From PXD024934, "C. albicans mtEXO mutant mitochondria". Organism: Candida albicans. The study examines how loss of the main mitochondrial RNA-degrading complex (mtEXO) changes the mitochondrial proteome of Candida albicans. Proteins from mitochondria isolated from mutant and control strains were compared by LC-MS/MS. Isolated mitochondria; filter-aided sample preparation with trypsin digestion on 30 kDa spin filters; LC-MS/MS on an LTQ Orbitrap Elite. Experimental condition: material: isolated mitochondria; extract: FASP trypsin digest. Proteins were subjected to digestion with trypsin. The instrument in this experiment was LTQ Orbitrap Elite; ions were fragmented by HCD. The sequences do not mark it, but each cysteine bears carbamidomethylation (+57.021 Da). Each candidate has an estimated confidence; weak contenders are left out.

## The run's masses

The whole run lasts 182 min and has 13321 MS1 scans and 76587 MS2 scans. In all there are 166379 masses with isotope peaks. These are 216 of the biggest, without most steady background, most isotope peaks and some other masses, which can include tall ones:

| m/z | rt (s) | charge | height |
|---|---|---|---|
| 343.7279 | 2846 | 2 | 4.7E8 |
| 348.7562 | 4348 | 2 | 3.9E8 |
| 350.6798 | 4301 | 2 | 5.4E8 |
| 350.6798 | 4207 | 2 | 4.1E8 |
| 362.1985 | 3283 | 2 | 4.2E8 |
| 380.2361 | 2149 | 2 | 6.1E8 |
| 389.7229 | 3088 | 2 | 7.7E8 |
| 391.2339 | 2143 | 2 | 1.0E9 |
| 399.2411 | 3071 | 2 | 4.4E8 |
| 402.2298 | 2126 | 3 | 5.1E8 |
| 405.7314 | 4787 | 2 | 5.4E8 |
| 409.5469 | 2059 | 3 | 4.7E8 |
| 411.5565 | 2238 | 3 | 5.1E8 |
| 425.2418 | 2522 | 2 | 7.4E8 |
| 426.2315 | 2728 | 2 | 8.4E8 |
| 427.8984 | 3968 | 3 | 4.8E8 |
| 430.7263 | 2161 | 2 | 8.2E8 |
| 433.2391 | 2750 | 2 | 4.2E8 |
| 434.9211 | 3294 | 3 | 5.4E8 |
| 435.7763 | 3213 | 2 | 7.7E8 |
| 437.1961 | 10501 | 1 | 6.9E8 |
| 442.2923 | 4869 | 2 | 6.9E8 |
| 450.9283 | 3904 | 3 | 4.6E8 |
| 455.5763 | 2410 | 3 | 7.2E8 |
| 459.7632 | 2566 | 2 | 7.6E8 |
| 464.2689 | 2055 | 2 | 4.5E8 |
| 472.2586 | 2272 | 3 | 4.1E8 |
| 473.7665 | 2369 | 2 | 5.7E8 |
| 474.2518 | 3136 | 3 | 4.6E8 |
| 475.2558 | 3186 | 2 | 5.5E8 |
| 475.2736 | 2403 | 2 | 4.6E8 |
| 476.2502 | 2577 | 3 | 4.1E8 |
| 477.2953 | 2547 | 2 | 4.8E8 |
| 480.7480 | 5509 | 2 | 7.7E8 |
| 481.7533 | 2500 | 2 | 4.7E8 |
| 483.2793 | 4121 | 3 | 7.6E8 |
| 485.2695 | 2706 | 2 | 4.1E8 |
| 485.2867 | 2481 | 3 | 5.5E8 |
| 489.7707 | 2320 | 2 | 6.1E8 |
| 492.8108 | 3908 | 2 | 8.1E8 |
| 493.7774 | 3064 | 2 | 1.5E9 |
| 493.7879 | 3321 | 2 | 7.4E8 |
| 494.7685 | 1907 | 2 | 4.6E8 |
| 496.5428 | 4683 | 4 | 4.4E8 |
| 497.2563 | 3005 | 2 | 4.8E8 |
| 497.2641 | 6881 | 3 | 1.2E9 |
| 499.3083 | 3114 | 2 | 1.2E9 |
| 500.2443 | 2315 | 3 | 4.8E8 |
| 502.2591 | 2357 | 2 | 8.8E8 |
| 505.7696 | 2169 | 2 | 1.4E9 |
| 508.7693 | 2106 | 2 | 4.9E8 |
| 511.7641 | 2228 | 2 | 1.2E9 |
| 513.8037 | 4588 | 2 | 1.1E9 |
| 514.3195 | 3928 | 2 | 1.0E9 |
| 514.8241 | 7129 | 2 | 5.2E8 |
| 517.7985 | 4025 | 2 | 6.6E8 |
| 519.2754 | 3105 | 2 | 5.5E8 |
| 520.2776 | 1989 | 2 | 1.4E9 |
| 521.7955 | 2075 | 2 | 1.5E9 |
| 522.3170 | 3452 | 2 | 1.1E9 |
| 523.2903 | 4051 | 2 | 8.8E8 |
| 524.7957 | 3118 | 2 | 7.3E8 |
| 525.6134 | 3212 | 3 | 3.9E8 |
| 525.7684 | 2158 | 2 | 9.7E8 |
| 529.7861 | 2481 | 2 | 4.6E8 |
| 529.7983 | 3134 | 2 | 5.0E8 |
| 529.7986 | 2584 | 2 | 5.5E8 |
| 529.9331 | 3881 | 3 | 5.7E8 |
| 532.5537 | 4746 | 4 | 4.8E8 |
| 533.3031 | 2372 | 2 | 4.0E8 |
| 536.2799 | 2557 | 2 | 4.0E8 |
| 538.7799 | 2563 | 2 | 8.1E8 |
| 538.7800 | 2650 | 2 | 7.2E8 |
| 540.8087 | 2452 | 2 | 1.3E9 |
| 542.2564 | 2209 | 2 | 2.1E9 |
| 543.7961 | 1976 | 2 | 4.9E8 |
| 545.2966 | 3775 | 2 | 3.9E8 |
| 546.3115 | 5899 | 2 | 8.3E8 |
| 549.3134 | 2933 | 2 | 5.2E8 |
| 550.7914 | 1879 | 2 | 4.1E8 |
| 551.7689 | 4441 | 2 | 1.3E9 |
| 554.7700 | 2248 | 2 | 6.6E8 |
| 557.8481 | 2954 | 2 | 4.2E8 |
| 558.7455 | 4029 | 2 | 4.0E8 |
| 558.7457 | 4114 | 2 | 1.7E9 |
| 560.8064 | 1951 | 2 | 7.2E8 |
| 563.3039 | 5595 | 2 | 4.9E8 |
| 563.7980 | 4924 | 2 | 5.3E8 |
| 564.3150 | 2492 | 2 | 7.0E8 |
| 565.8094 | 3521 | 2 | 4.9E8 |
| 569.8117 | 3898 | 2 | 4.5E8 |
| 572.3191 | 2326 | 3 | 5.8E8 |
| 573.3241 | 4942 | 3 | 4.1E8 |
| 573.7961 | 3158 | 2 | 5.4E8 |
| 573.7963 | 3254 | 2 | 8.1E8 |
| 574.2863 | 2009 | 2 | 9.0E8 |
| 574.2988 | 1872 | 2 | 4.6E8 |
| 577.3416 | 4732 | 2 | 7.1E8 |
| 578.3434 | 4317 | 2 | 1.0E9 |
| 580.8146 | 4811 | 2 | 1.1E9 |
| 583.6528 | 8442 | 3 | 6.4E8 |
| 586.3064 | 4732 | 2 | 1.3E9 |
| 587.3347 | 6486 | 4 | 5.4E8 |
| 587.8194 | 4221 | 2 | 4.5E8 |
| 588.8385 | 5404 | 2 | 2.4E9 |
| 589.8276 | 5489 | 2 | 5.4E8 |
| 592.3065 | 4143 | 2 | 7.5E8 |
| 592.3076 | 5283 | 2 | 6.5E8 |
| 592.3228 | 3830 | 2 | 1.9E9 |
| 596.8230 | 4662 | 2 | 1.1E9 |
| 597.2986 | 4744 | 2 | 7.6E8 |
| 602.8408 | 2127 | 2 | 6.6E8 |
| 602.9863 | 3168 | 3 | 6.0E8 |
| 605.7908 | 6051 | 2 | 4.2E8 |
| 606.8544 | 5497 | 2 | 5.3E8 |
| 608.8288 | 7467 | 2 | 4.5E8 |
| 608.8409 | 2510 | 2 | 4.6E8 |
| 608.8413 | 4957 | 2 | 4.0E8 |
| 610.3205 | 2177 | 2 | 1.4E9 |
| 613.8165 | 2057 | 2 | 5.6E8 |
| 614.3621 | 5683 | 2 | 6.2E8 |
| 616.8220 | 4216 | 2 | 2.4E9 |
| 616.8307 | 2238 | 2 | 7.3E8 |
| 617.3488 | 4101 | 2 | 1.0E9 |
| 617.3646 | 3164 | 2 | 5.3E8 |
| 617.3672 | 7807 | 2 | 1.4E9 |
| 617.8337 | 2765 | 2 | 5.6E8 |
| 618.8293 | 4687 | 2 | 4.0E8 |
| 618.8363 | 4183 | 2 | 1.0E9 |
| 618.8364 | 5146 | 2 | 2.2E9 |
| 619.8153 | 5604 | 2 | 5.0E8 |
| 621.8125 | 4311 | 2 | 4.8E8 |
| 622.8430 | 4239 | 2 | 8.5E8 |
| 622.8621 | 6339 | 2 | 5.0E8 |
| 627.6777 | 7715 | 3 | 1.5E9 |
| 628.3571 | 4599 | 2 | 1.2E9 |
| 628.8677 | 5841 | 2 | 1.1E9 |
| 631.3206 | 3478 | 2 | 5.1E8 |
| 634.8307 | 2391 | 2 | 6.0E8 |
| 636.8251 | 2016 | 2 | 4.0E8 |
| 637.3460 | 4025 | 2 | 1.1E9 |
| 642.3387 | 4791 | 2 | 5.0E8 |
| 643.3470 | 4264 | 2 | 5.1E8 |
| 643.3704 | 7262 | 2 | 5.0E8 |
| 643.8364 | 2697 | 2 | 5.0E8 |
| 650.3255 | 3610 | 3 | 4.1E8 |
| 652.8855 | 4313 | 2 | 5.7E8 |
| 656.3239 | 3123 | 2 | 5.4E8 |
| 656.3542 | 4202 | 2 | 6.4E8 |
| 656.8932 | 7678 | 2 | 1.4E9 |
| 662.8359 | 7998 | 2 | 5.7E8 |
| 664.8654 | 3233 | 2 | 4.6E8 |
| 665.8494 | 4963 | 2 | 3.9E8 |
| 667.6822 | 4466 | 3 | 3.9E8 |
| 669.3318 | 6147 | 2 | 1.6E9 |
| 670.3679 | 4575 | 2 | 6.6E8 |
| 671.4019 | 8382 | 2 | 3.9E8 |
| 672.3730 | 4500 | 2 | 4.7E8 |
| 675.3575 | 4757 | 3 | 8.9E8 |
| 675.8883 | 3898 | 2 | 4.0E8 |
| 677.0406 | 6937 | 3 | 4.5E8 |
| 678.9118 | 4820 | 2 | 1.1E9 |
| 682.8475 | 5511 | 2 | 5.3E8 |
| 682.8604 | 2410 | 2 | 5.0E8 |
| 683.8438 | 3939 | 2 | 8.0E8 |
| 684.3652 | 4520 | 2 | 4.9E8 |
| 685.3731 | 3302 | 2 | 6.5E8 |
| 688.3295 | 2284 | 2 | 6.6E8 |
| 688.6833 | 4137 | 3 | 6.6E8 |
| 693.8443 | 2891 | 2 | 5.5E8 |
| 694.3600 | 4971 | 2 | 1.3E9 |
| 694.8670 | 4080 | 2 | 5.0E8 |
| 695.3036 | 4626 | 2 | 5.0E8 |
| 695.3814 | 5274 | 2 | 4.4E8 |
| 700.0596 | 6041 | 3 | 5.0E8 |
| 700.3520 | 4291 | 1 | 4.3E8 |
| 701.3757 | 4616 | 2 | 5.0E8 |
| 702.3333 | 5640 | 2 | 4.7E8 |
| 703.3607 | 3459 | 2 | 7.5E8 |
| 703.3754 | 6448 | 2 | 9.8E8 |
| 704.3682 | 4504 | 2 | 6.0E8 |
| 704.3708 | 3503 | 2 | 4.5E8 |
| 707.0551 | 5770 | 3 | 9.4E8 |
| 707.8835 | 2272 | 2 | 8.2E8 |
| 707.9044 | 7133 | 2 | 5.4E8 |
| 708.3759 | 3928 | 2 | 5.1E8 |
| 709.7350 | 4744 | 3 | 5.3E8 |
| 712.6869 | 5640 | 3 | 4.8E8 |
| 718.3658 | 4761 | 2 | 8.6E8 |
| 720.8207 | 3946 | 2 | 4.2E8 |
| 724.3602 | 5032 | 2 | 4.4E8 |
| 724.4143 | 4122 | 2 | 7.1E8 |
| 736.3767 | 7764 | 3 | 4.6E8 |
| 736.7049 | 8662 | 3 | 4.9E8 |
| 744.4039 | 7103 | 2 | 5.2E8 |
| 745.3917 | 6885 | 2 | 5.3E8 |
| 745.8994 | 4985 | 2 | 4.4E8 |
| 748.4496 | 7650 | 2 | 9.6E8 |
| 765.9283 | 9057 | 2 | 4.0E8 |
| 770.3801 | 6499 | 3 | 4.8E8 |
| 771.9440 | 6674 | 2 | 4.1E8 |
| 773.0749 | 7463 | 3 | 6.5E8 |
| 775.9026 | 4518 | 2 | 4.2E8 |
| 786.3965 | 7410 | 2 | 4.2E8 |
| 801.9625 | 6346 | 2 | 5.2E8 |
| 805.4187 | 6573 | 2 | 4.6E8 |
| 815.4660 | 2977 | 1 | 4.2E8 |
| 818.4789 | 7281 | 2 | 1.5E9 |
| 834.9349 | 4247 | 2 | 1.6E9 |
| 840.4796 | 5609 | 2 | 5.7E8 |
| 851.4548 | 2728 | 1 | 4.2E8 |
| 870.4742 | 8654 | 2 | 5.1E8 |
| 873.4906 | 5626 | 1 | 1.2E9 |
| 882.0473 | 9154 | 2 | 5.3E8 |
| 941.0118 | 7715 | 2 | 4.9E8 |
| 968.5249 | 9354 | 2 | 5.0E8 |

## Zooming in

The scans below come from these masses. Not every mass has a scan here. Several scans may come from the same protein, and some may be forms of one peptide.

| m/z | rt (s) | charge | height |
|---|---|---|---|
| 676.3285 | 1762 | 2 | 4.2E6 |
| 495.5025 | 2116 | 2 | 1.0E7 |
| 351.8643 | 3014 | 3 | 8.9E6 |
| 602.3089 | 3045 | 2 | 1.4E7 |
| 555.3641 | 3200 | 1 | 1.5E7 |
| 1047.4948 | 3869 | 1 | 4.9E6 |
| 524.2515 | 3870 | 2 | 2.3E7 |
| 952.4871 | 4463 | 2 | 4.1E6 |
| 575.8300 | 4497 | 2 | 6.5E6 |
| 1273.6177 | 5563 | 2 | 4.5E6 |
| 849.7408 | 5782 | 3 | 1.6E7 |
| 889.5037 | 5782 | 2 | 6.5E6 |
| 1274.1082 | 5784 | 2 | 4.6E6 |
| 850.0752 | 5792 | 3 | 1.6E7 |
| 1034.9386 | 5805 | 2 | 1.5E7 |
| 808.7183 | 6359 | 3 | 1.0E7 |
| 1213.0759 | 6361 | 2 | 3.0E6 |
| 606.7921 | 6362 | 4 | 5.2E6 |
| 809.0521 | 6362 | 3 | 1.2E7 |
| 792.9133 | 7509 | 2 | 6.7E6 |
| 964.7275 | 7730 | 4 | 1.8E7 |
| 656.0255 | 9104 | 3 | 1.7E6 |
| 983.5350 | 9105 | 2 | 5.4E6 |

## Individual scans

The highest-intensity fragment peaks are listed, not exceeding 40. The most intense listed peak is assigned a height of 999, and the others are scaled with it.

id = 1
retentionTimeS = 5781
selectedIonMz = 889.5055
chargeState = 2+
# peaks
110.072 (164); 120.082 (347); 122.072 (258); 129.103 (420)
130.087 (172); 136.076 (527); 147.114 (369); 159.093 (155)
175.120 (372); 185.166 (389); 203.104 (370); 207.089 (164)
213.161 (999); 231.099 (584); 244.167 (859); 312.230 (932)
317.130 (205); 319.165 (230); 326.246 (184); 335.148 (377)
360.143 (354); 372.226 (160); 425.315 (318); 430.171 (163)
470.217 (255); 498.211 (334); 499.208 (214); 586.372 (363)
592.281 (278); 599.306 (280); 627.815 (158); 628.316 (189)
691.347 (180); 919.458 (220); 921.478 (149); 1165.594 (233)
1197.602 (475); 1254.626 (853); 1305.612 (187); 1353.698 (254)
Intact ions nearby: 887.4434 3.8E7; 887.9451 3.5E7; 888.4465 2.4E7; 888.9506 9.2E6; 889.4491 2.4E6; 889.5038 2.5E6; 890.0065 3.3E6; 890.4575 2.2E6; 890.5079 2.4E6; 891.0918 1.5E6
Proposed peptides:
1. VLVLVGPGNNGGDGLVAAR [probable, 90%]
Fragment matches:
175.120 y1
185.166 a2
213.161 b2
312.230 b3
326.246 int LVL
425.315 b4
586.372 y6
599.306 y13(2+)
627.815 y14(2+)
628.316 y14(2+) iso1
1197.602 y13
1254.626 y14
1353.698 y15

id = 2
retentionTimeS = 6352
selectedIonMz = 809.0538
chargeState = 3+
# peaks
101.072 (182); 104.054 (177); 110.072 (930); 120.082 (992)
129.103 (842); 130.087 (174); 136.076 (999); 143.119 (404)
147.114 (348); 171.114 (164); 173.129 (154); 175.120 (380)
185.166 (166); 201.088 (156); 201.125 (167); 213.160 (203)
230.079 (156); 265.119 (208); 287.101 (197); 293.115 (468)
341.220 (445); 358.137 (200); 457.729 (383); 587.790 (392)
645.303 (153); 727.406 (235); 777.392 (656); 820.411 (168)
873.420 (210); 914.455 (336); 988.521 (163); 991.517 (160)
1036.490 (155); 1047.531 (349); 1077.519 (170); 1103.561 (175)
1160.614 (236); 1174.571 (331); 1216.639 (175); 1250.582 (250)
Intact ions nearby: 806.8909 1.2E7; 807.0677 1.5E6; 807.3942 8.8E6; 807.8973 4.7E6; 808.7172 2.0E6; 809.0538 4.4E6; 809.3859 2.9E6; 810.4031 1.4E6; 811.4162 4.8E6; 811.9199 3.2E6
Proposed peptides:
1. KLDCQLDYVDPYHSIESWR with an M+1 precursor [probable, 90%]
Fragment matches:
101.072 Imm-Q
110.072 Imm-H
136.076 Imm-Y
173.129 int SI-CO
175.120 y1
201.125 int SI
457.729 y7(2+)
587.790 y9(2+)
645.303 b5
777.392 y6
873.420 b7
914.455 y7
1036.490 b8
1077.519 y8
1174.571 y9
1250.582 b10

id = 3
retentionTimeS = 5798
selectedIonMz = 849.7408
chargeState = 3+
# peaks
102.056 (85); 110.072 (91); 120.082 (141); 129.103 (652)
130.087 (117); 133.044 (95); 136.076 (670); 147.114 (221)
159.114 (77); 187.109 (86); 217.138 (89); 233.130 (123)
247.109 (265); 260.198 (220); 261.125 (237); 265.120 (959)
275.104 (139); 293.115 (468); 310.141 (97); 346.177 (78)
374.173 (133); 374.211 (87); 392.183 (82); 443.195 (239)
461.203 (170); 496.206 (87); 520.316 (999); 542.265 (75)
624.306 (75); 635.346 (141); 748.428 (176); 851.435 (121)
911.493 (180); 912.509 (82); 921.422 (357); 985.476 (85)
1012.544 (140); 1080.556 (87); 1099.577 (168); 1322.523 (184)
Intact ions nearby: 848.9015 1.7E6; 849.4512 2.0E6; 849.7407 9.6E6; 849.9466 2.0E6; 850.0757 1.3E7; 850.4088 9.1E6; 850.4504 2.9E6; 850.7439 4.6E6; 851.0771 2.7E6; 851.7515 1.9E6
Proposed peptides:
1. EYVSVKPPN[Deamidated]GESCSTYLDPYIK [probable, 90%]
Fragment matches:
102.056 a1
129.103 y1-H2O
130.087 y1-NH3
133.044 Imm-C(cam)
136.076 Imm-Y
147.114 y1
159.114 int VS-CO
187.109 int VS
233.130 int PY-CO
260.198 y2
261.125 int PY
265.120 a2
275.104 b2-H2O
293.115 b2
310.141 int PPN[Deamidated]
374.173 b3-H2O
374.211 int PYI
392.183 b3
461.203 b4-H2O
496.206 int PPN[Deamidated]GE
520.316 y4
635.346 y5
748.428 y6
911.493 y7
921.422 y16(2+)
985.476 y17(2+)
1012.544 y8
1099.577 y9

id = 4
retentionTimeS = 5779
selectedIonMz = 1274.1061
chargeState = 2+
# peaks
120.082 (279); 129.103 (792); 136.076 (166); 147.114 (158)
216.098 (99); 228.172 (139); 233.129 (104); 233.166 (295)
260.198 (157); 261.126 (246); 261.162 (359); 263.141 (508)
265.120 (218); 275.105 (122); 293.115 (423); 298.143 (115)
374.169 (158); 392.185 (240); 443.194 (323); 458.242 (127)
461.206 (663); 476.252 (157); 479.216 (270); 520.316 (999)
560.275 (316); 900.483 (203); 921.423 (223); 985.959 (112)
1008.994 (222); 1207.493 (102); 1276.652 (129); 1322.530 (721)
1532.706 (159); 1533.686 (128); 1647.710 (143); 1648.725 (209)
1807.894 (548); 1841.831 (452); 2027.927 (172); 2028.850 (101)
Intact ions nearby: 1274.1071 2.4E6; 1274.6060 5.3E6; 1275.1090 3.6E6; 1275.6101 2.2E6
The same neutral mass as scan 3, in a different charge state and at about the same time. Recurring here: scan 3's b2, b3, y1, y2, y4 and y16(2+).
Proposed peptides:
1. EYVSVKPPN[Deamidated]GESCSTYLDPYIK [likely, 75%]
2. another sequence or form [unlikely, 25%]
Fragment matches:
129.103 y1-H2O
136.076 Imm-Y
147.114 y1
228.172 int VK
233.129 int PY-CO
260.198 y2
261.126 int PY
263.141 int YV
265.120 a2
275.105 b2-H2O
293.115 b2
374.169 b3-H2O
392.185 b3
461.206 b4-H2O
479.216 b4
520.316 y4
560.275 b5-H2O
900.483 b8
921.423 y16(2+)
1532.706 y13
1841.831 y16

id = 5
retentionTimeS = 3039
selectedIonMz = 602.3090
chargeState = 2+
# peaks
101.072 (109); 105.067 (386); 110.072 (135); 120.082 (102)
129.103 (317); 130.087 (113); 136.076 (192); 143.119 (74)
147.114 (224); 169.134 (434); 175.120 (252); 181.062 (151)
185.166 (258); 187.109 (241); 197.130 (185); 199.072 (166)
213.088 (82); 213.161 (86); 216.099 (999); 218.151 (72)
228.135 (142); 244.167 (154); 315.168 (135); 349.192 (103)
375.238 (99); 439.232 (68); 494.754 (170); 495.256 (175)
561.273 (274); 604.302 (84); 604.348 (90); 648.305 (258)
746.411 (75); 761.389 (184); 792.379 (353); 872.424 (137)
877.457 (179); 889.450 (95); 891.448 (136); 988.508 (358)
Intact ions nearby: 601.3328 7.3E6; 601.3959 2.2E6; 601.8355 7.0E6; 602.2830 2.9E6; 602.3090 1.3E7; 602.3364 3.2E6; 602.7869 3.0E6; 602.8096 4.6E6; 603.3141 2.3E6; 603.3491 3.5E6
Proposed peptides:
1. SQVQISPDMAK [confident, 99%]
Fragment matches:
101.072 Imm-Q
129.103 y1-H2O
130.087 y1-NH3
147.114 y1
199.072 b2-NH3
213.088 int PD
216.099 b2
218.151 y2
228.135 int QV
315.168 b3
349.192 y3
561.273 y5
648.305 y6
761.389 y7
872.424 y8-NH3
889.450 y8

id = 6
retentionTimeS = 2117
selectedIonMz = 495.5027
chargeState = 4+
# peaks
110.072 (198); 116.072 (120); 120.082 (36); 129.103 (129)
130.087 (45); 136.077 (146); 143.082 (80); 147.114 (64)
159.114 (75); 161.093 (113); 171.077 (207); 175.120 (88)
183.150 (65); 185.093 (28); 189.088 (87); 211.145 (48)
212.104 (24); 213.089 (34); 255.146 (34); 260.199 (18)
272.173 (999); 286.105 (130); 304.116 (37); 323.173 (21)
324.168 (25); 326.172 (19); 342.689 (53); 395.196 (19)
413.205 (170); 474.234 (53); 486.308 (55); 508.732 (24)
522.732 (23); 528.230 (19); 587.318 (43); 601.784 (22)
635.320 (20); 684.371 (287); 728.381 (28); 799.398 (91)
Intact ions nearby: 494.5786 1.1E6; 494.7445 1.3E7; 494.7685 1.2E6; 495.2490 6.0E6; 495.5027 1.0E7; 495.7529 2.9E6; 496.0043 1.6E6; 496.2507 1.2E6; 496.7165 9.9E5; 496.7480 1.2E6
Proposed peptides:
1. SVHMFPHEGAHYVPNKK with an M+1 precursor [possible, 60%]
2. another sequence or form [possible, 40%]
Fragment matches:
110.072 Imm-H
120.082 Imm-F
129.103 y1-H2O
130.087 y1-NH3
136.077 Imm-Y
147.114 y1
159.114 a2
324.168 b3
486.308 y4

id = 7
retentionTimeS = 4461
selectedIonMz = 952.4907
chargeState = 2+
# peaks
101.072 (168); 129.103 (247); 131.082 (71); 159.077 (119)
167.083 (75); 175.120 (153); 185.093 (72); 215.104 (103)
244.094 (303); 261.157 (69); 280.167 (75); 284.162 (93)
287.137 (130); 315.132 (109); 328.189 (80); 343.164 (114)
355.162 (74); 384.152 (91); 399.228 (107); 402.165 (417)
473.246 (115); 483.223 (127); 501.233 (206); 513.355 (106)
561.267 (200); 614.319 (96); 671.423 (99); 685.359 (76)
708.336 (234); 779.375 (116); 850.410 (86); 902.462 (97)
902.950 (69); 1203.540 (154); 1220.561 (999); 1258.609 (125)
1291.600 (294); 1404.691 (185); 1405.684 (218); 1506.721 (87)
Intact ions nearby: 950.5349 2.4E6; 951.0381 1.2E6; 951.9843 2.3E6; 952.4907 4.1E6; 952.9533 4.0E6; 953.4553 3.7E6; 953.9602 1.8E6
Proposed peptides: no confident match
A peptide near this m/z would explain some peaks: SAQDVLAPGSEAAFGNENK, charge 2, m/z 952.96; its peaks: b2 159.077, y2 261.157, b3 287.137, b4 402.165, b5 501.233, y5 561.267, b6 614.319, y6 708.336, y8 850.410, y12 1220.561, y13 1291.600

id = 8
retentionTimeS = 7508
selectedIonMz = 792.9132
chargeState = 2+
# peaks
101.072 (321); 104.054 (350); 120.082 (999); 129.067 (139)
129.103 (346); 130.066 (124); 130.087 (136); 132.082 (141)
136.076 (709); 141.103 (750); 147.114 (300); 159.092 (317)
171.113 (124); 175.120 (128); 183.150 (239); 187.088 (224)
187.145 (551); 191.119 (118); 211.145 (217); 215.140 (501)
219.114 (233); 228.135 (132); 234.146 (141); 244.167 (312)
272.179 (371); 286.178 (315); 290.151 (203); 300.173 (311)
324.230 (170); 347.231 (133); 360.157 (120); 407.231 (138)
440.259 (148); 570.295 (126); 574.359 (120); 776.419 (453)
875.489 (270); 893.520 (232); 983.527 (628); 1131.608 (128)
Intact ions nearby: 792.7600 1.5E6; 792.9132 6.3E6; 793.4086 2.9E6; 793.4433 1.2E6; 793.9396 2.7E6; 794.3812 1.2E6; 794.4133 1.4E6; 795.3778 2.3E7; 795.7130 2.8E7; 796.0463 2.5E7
Proposed peptides:
1. LWNYDPIIYYPK [confident, 99%]
Fragment matches:
129.103 y1-H2O
130.087 y1-NH3
136.076 Imm-Y
147.114 y1
159.092 Imm-W
244.167 y2
272.179 a2
300.173 b2
324.230 int PII
407.231 y3
570.295 y4
893.520 y7

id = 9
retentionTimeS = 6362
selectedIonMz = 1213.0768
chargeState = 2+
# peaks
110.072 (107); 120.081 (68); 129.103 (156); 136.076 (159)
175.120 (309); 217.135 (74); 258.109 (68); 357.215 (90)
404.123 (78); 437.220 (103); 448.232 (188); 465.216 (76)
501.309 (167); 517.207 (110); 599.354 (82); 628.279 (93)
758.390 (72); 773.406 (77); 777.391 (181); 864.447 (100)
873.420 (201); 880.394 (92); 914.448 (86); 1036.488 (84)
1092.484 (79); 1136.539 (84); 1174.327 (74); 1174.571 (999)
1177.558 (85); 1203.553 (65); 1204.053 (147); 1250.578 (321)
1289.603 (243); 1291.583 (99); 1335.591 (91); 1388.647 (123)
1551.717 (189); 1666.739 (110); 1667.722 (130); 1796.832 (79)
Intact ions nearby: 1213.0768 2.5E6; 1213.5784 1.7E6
Proposed peptides:
1. KLDCQLDYVDPYHSIESWR with an M+1 precursor [confident, 99%]
Fragment matches:
110.072 Imm-H
136.076 Imm-Y
175.120 y1
357.215 b3
404.123 int DCQ
448.232 y3
517.207 int LDCQ
628.279 b5-NH3
758.390 b6
777.391 y6
873.420 b7
914.448 y7
1036.488 b8
1174.571 y9
1203.553 prec-H2O(2+)
1204.053 prec-NH3(2+)
1250.578 b10
1289.603 y10
1388.647 y11
1551.717 y12
1666.739 y13

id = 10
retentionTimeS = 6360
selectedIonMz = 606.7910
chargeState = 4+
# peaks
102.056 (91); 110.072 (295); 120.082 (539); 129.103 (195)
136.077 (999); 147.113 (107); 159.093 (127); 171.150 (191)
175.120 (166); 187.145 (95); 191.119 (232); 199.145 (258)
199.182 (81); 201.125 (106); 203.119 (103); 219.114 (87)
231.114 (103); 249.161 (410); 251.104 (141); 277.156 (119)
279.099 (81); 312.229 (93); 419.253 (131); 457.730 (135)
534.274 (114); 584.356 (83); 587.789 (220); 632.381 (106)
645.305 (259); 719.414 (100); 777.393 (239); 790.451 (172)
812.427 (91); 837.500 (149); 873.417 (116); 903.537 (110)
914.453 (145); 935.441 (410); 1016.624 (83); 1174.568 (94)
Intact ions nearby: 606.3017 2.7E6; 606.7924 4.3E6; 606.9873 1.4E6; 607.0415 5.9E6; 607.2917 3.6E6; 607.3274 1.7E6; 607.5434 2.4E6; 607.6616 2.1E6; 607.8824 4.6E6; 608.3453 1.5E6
Proposed peptides:
1. KLDCQLDYVDPYHSIESWR [probable, 90%]
Fragment matches:
102.056 Imm-E
110.072 Imm-H
136.077 Imm-Y
159.093 Imm-W
175.120 y1
457.730 y7(2+)
587.789 y9(2+)
645.305 b5
777.393 y6
873.417 b7
914.453 y7
1174.568 y9

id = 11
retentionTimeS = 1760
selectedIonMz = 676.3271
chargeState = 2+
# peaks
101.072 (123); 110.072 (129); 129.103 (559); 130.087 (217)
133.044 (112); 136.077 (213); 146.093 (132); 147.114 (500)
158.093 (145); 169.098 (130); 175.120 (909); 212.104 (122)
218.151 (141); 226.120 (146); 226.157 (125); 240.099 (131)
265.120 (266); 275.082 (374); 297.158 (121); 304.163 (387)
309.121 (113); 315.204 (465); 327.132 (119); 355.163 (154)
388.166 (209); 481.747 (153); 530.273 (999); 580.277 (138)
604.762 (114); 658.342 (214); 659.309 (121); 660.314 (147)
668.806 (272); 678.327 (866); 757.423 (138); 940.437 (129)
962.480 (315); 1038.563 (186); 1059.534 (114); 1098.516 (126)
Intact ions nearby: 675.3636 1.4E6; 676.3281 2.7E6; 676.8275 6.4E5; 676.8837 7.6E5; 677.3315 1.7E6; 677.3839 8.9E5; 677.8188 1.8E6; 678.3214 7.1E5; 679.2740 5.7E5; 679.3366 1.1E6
Proposed peptides:
1. EYPPNEATTTTK [probable, 90%]
Fragment matches:
129.103 y1-H2O
130.087 y1-NH3
136.077 Imm-Y
147.114 y1
265.120 a2
481.747 y9(2+)
530.273 y10(2+)
962.480 y9
1059.534 y10

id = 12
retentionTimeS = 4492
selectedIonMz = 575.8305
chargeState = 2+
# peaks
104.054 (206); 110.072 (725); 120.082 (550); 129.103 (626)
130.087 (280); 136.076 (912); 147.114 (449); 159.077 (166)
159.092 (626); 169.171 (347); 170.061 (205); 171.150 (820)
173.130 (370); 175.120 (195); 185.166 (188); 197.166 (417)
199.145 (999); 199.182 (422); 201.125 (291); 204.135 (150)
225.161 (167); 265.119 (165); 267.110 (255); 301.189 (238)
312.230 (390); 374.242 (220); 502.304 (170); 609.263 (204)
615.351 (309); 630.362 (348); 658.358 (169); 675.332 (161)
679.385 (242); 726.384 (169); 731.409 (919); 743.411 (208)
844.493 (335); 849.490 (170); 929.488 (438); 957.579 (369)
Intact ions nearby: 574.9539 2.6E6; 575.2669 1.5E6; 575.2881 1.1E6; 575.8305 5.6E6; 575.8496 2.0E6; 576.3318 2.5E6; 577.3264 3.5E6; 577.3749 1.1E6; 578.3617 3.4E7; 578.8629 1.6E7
Proposed peptides:
1. LSTGLANTFVK [likely, 75%]
2. another sequence or form [unlikely, 25%]
Fragment matches:
120.082 Imm-F
129.103 y1-H2O
130.087 y1-NH3
147.114 y1
173.130 a2
201.125 b2
679.385 y6
849.490 y8

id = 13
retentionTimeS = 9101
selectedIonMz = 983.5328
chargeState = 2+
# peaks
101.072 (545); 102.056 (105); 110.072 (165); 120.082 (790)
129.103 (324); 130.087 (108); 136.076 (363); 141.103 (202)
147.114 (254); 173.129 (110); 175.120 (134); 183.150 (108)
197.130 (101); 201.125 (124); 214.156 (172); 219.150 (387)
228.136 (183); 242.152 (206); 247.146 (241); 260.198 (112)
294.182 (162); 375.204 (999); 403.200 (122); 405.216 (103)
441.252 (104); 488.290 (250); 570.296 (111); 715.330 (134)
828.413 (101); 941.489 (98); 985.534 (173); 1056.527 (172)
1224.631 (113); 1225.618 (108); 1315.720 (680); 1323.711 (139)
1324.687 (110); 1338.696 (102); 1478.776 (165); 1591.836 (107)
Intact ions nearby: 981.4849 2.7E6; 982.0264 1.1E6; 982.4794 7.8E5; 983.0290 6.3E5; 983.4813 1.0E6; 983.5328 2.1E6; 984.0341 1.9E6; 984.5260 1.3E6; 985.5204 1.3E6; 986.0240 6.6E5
Proposed peptides:
1. FVQLYPSNTLSDLIDIK [confident, 99%]
Fragment matches:
101.072 Imm-Q
120.082 Imm-F
129.103 y1-H2O
130.087 y1-NH3
136.076 Imm-Y
147.114 y1
173.129 int LS-CO
201.125 int LS
214.156 int QL-CO
219.150 a2
228.136 int VQ
242.152 int QL
247.146 b2
260.198 y2
375.204 b3
405.216 int QLY
488.290 b4
1315.720 y12
1478.776 b13
1591.836 b14

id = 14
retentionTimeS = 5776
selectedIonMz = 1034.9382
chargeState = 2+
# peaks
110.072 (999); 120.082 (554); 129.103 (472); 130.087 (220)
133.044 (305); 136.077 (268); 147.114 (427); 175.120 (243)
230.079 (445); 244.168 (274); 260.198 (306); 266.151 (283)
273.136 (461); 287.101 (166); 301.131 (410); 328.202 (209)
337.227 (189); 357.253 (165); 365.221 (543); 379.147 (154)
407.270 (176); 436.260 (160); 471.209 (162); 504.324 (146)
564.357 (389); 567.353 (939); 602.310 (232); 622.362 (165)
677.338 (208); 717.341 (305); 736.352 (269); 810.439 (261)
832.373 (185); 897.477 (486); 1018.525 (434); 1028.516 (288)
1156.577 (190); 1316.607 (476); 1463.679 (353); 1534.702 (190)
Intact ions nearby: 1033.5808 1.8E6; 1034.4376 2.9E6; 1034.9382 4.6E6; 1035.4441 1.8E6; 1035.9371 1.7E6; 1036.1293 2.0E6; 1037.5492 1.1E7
Proposed peptides:
1. NDGSCAFCQMSSTNTFLK with an M+1 precursor [confident, 99%]
Fragment matches:
120.082 Imm-F
129.103 y1-H2O
130.087 y1-NH3
133.044 Imm-C(cam)
147.114 y1
230.079 b2
260.198 y2
287.101 b3
379.147 int CAF
407.270 y3
622.362 y5
810.439 y7
897.477 y8
1028.516 y9
1156.577 y10
1316.607 y11
1463.679 y12
1534.702 y13

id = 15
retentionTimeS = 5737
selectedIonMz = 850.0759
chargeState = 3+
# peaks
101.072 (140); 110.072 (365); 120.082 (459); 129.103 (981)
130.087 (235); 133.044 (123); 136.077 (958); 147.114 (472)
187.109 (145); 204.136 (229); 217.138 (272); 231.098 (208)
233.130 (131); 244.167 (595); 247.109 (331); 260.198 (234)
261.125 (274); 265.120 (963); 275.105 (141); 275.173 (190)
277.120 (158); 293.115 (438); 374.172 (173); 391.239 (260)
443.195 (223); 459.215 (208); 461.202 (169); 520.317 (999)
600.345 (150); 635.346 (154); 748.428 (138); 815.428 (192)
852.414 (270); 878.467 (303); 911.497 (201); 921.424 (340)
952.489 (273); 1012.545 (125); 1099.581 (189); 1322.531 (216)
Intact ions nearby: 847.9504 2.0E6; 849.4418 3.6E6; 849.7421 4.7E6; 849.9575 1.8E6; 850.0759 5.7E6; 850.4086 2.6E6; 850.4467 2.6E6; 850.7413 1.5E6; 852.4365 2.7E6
Proposed peptides:
1. EYVSVKPPN[Deamidated]GESCSTYLDPYIK with an M+1 precursor [probable, 90%]
Fragment matches:
129.103 y1-H2O
130.087 y1-NH3
133.044 Imm-C(cam)
136.077 Imm-Y
147.114 y1
187.109 int VS
233.130 int PY-CO
260.198 y2
261.125 int PY
265.120 a2
275.105 b2-H2O
293.115 b2
374.172 b3-H2O
461.202 b4-H2O
520.317 y4
635.346 y5
748.428 y6
911.497 y7
921.424 y16(2+)
1012.545 y8
1099.581 y9

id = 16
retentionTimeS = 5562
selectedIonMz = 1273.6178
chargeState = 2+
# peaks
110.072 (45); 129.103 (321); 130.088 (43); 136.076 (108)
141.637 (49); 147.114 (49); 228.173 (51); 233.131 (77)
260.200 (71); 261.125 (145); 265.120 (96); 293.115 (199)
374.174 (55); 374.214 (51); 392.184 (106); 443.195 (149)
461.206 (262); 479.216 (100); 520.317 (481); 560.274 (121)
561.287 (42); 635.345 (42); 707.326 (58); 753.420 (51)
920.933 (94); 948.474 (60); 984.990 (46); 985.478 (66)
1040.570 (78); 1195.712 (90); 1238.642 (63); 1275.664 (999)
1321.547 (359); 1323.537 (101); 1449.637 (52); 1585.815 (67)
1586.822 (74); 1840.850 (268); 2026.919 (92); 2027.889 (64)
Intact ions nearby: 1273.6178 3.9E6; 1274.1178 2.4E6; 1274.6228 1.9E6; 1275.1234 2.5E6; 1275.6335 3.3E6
Compared with scan 3, the neutral mass is about 0.98 Da lighter. Recurring here: scan 3's b2, b3, y1, y2, y4 and y5. Shifted by that mass, divided by the ion's charge: scan 3's y16(2+) to 920.933, y17(2+) to 984.990.
Proposed peptides:
1. EYVSVKPPNGESCSTYLDPYIK [probable, 90%]
Fragment matches:
129.103 y1-H2O
130.088 y1-NH3
136.076 Imm-Y
147.114 y1
228.173 int VK
233.131 int PY-CO
260.200 y2
261.125 int PY
265.120 a2
293.115 b2
374.174 b3-H2O
392.184 b3
461.206 b4-H2O
479.216 b4
520.317 y4
560.274 b5-H2O
635.345 y5
920.933 y16(2+)
984.990 y17(2+)
1840.850 y16
2026.919 b18

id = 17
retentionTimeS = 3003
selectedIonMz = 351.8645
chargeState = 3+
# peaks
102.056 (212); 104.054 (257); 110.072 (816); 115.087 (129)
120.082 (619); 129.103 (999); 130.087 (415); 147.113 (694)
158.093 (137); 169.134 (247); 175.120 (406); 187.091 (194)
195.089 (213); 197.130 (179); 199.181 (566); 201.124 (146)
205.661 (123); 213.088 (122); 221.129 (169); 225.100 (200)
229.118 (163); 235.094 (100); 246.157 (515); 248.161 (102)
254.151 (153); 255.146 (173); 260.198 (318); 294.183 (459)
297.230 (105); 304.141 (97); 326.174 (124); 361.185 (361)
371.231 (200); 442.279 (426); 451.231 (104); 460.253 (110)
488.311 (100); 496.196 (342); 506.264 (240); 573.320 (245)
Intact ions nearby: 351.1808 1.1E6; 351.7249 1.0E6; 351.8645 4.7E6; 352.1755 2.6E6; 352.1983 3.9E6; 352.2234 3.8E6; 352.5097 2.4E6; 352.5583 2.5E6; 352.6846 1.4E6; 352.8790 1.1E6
Proposed peptides:
1. LLPSHPDFK [probable, 90%]
Fragment matches:
110.072 Imm-H
120.082 Imm-F
129.103 y1-H2O
130.087 y1-NH3
147.113 y1
199.181 a2
294.183 y2
506.264 y4

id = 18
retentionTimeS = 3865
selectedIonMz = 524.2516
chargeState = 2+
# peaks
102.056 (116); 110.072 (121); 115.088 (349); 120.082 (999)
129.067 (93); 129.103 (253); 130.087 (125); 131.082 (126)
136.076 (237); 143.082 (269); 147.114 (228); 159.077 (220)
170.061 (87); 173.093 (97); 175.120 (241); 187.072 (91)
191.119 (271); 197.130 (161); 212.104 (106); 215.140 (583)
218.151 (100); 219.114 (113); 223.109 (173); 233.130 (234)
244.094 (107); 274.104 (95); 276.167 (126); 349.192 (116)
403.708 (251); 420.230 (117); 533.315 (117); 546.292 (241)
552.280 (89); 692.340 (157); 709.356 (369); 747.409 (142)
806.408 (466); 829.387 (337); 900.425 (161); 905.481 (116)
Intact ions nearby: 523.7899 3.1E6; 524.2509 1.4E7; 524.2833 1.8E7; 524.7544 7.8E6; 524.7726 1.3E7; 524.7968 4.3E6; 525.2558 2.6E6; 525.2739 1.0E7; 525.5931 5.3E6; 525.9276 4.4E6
Proposed peptides:
1. FAGGYFETR [confident, 99%]
Fragment matches:
102.056 Imm-E
120.082 Imm-F
136.076 Imm-Y
175.120 y1
191.119 a2
219.114 b2
276.167 y2
552.280 y4
829.387 y7
900.425 y8

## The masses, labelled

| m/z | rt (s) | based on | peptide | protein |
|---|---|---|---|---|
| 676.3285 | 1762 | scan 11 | EYPPNEATTTTK | CAALFM_C102220CA |
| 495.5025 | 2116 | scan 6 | SVHMFPHEGAHYVPNKK with an M+1 precursor (uncertain) | Serine hydrolase (Q5ADX4), if the peptide is right |
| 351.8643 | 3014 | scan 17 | LLPSHPDFK | Serine hydrolase (Q5ADX4) |
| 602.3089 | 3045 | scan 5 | SQVQISPDMAK | Serine hydrolase (Q5ADX4) |
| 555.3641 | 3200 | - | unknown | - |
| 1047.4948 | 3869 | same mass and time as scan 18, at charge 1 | FAGGYFETR | CDR1 |
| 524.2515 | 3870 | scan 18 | FAGGYFETR | CDR1 |
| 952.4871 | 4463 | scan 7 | unknown | - |
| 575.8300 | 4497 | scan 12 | LSTGLANTFVK (uncertain) | CDR1, if the peptide is right |
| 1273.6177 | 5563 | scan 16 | EYVSVKPPNGESCSTYLDPYIK | CDR1 |
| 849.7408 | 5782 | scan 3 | EYVSVKPPN[Deamidated]GESCSTYLDPYIK | CDR1 |
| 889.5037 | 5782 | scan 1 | VLVLVGPGNNGGDGLVAAR | CAALFM_C102220CA |
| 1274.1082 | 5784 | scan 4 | EYVSVKPPN[Deamidated]GESCSTYLDPYIK (uncertain) | CDR1, if the peptide is right |
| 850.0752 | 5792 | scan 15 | EYVSVKPPN[Deamidated]GESCSTYLDPYIK with an M+1 precursor | CDR1 |
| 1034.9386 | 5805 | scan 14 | NDGSCAFCQMSSTNTFLK with an M+1 precursor | CDR1 |
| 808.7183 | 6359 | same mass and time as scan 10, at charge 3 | KLDCQLDYVDPYHSIESWR | Serine hydrolase (Q5ADX4) |
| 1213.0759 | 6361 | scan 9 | KLDCQLDYVDPYHSIESWR with an M+1 precursor | Serine hydrolase (Q5ADX4) |
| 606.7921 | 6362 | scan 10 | KLDCQLDYVDPYHSIESWR | Serine hydrolase (Q5ADX4) |
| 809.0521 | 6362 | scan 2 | KLDCQLDYVDPYHSIESWR with an M+1 precursor | Serine hydrolase (Q5ADX4) |
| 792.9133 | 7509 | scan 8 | LWNYDPIIYYPK | CAALFM_C102220CA |
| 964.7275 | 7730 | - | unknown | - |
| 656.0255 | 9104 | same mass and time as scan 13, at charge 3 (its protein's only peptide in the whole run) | FVQLYPSNTLSDLIDIK | SAP190 (rests on one peptide) |
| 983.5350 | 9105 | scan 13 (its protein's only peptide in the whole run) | FVQLYPSNTLSDLIDIK | SAP190 (rests on one peptide) |

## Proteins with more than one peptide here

- Scans 1, 8 and 11: 3 peptides of NAD(P)H-hydrate epimerase (CAALFM_C102220CA, Q59VX9). These scans cover residues 48-59, 67-85 and 89-100 of its 258 residues.
- Scans 2, 5, 9, 10 and 17: 3 peptides of Serine hydrolase (CAALFM_C307700WA, Q5ADX4). These scans cover residues 32-50, 131-139 and 176-186 of its 259 residues. Scan 6 may belong here too.
- Scans 3, 14, 15, 16 and 18: 3 peptides of Pleiotropic ABC efflux transporter of multiple drugs CDR1 (CDR1, Q5ANA3). These scans cover residues 1406-1454 of its 1501 residues. Scans 4 and 12 may belong here too.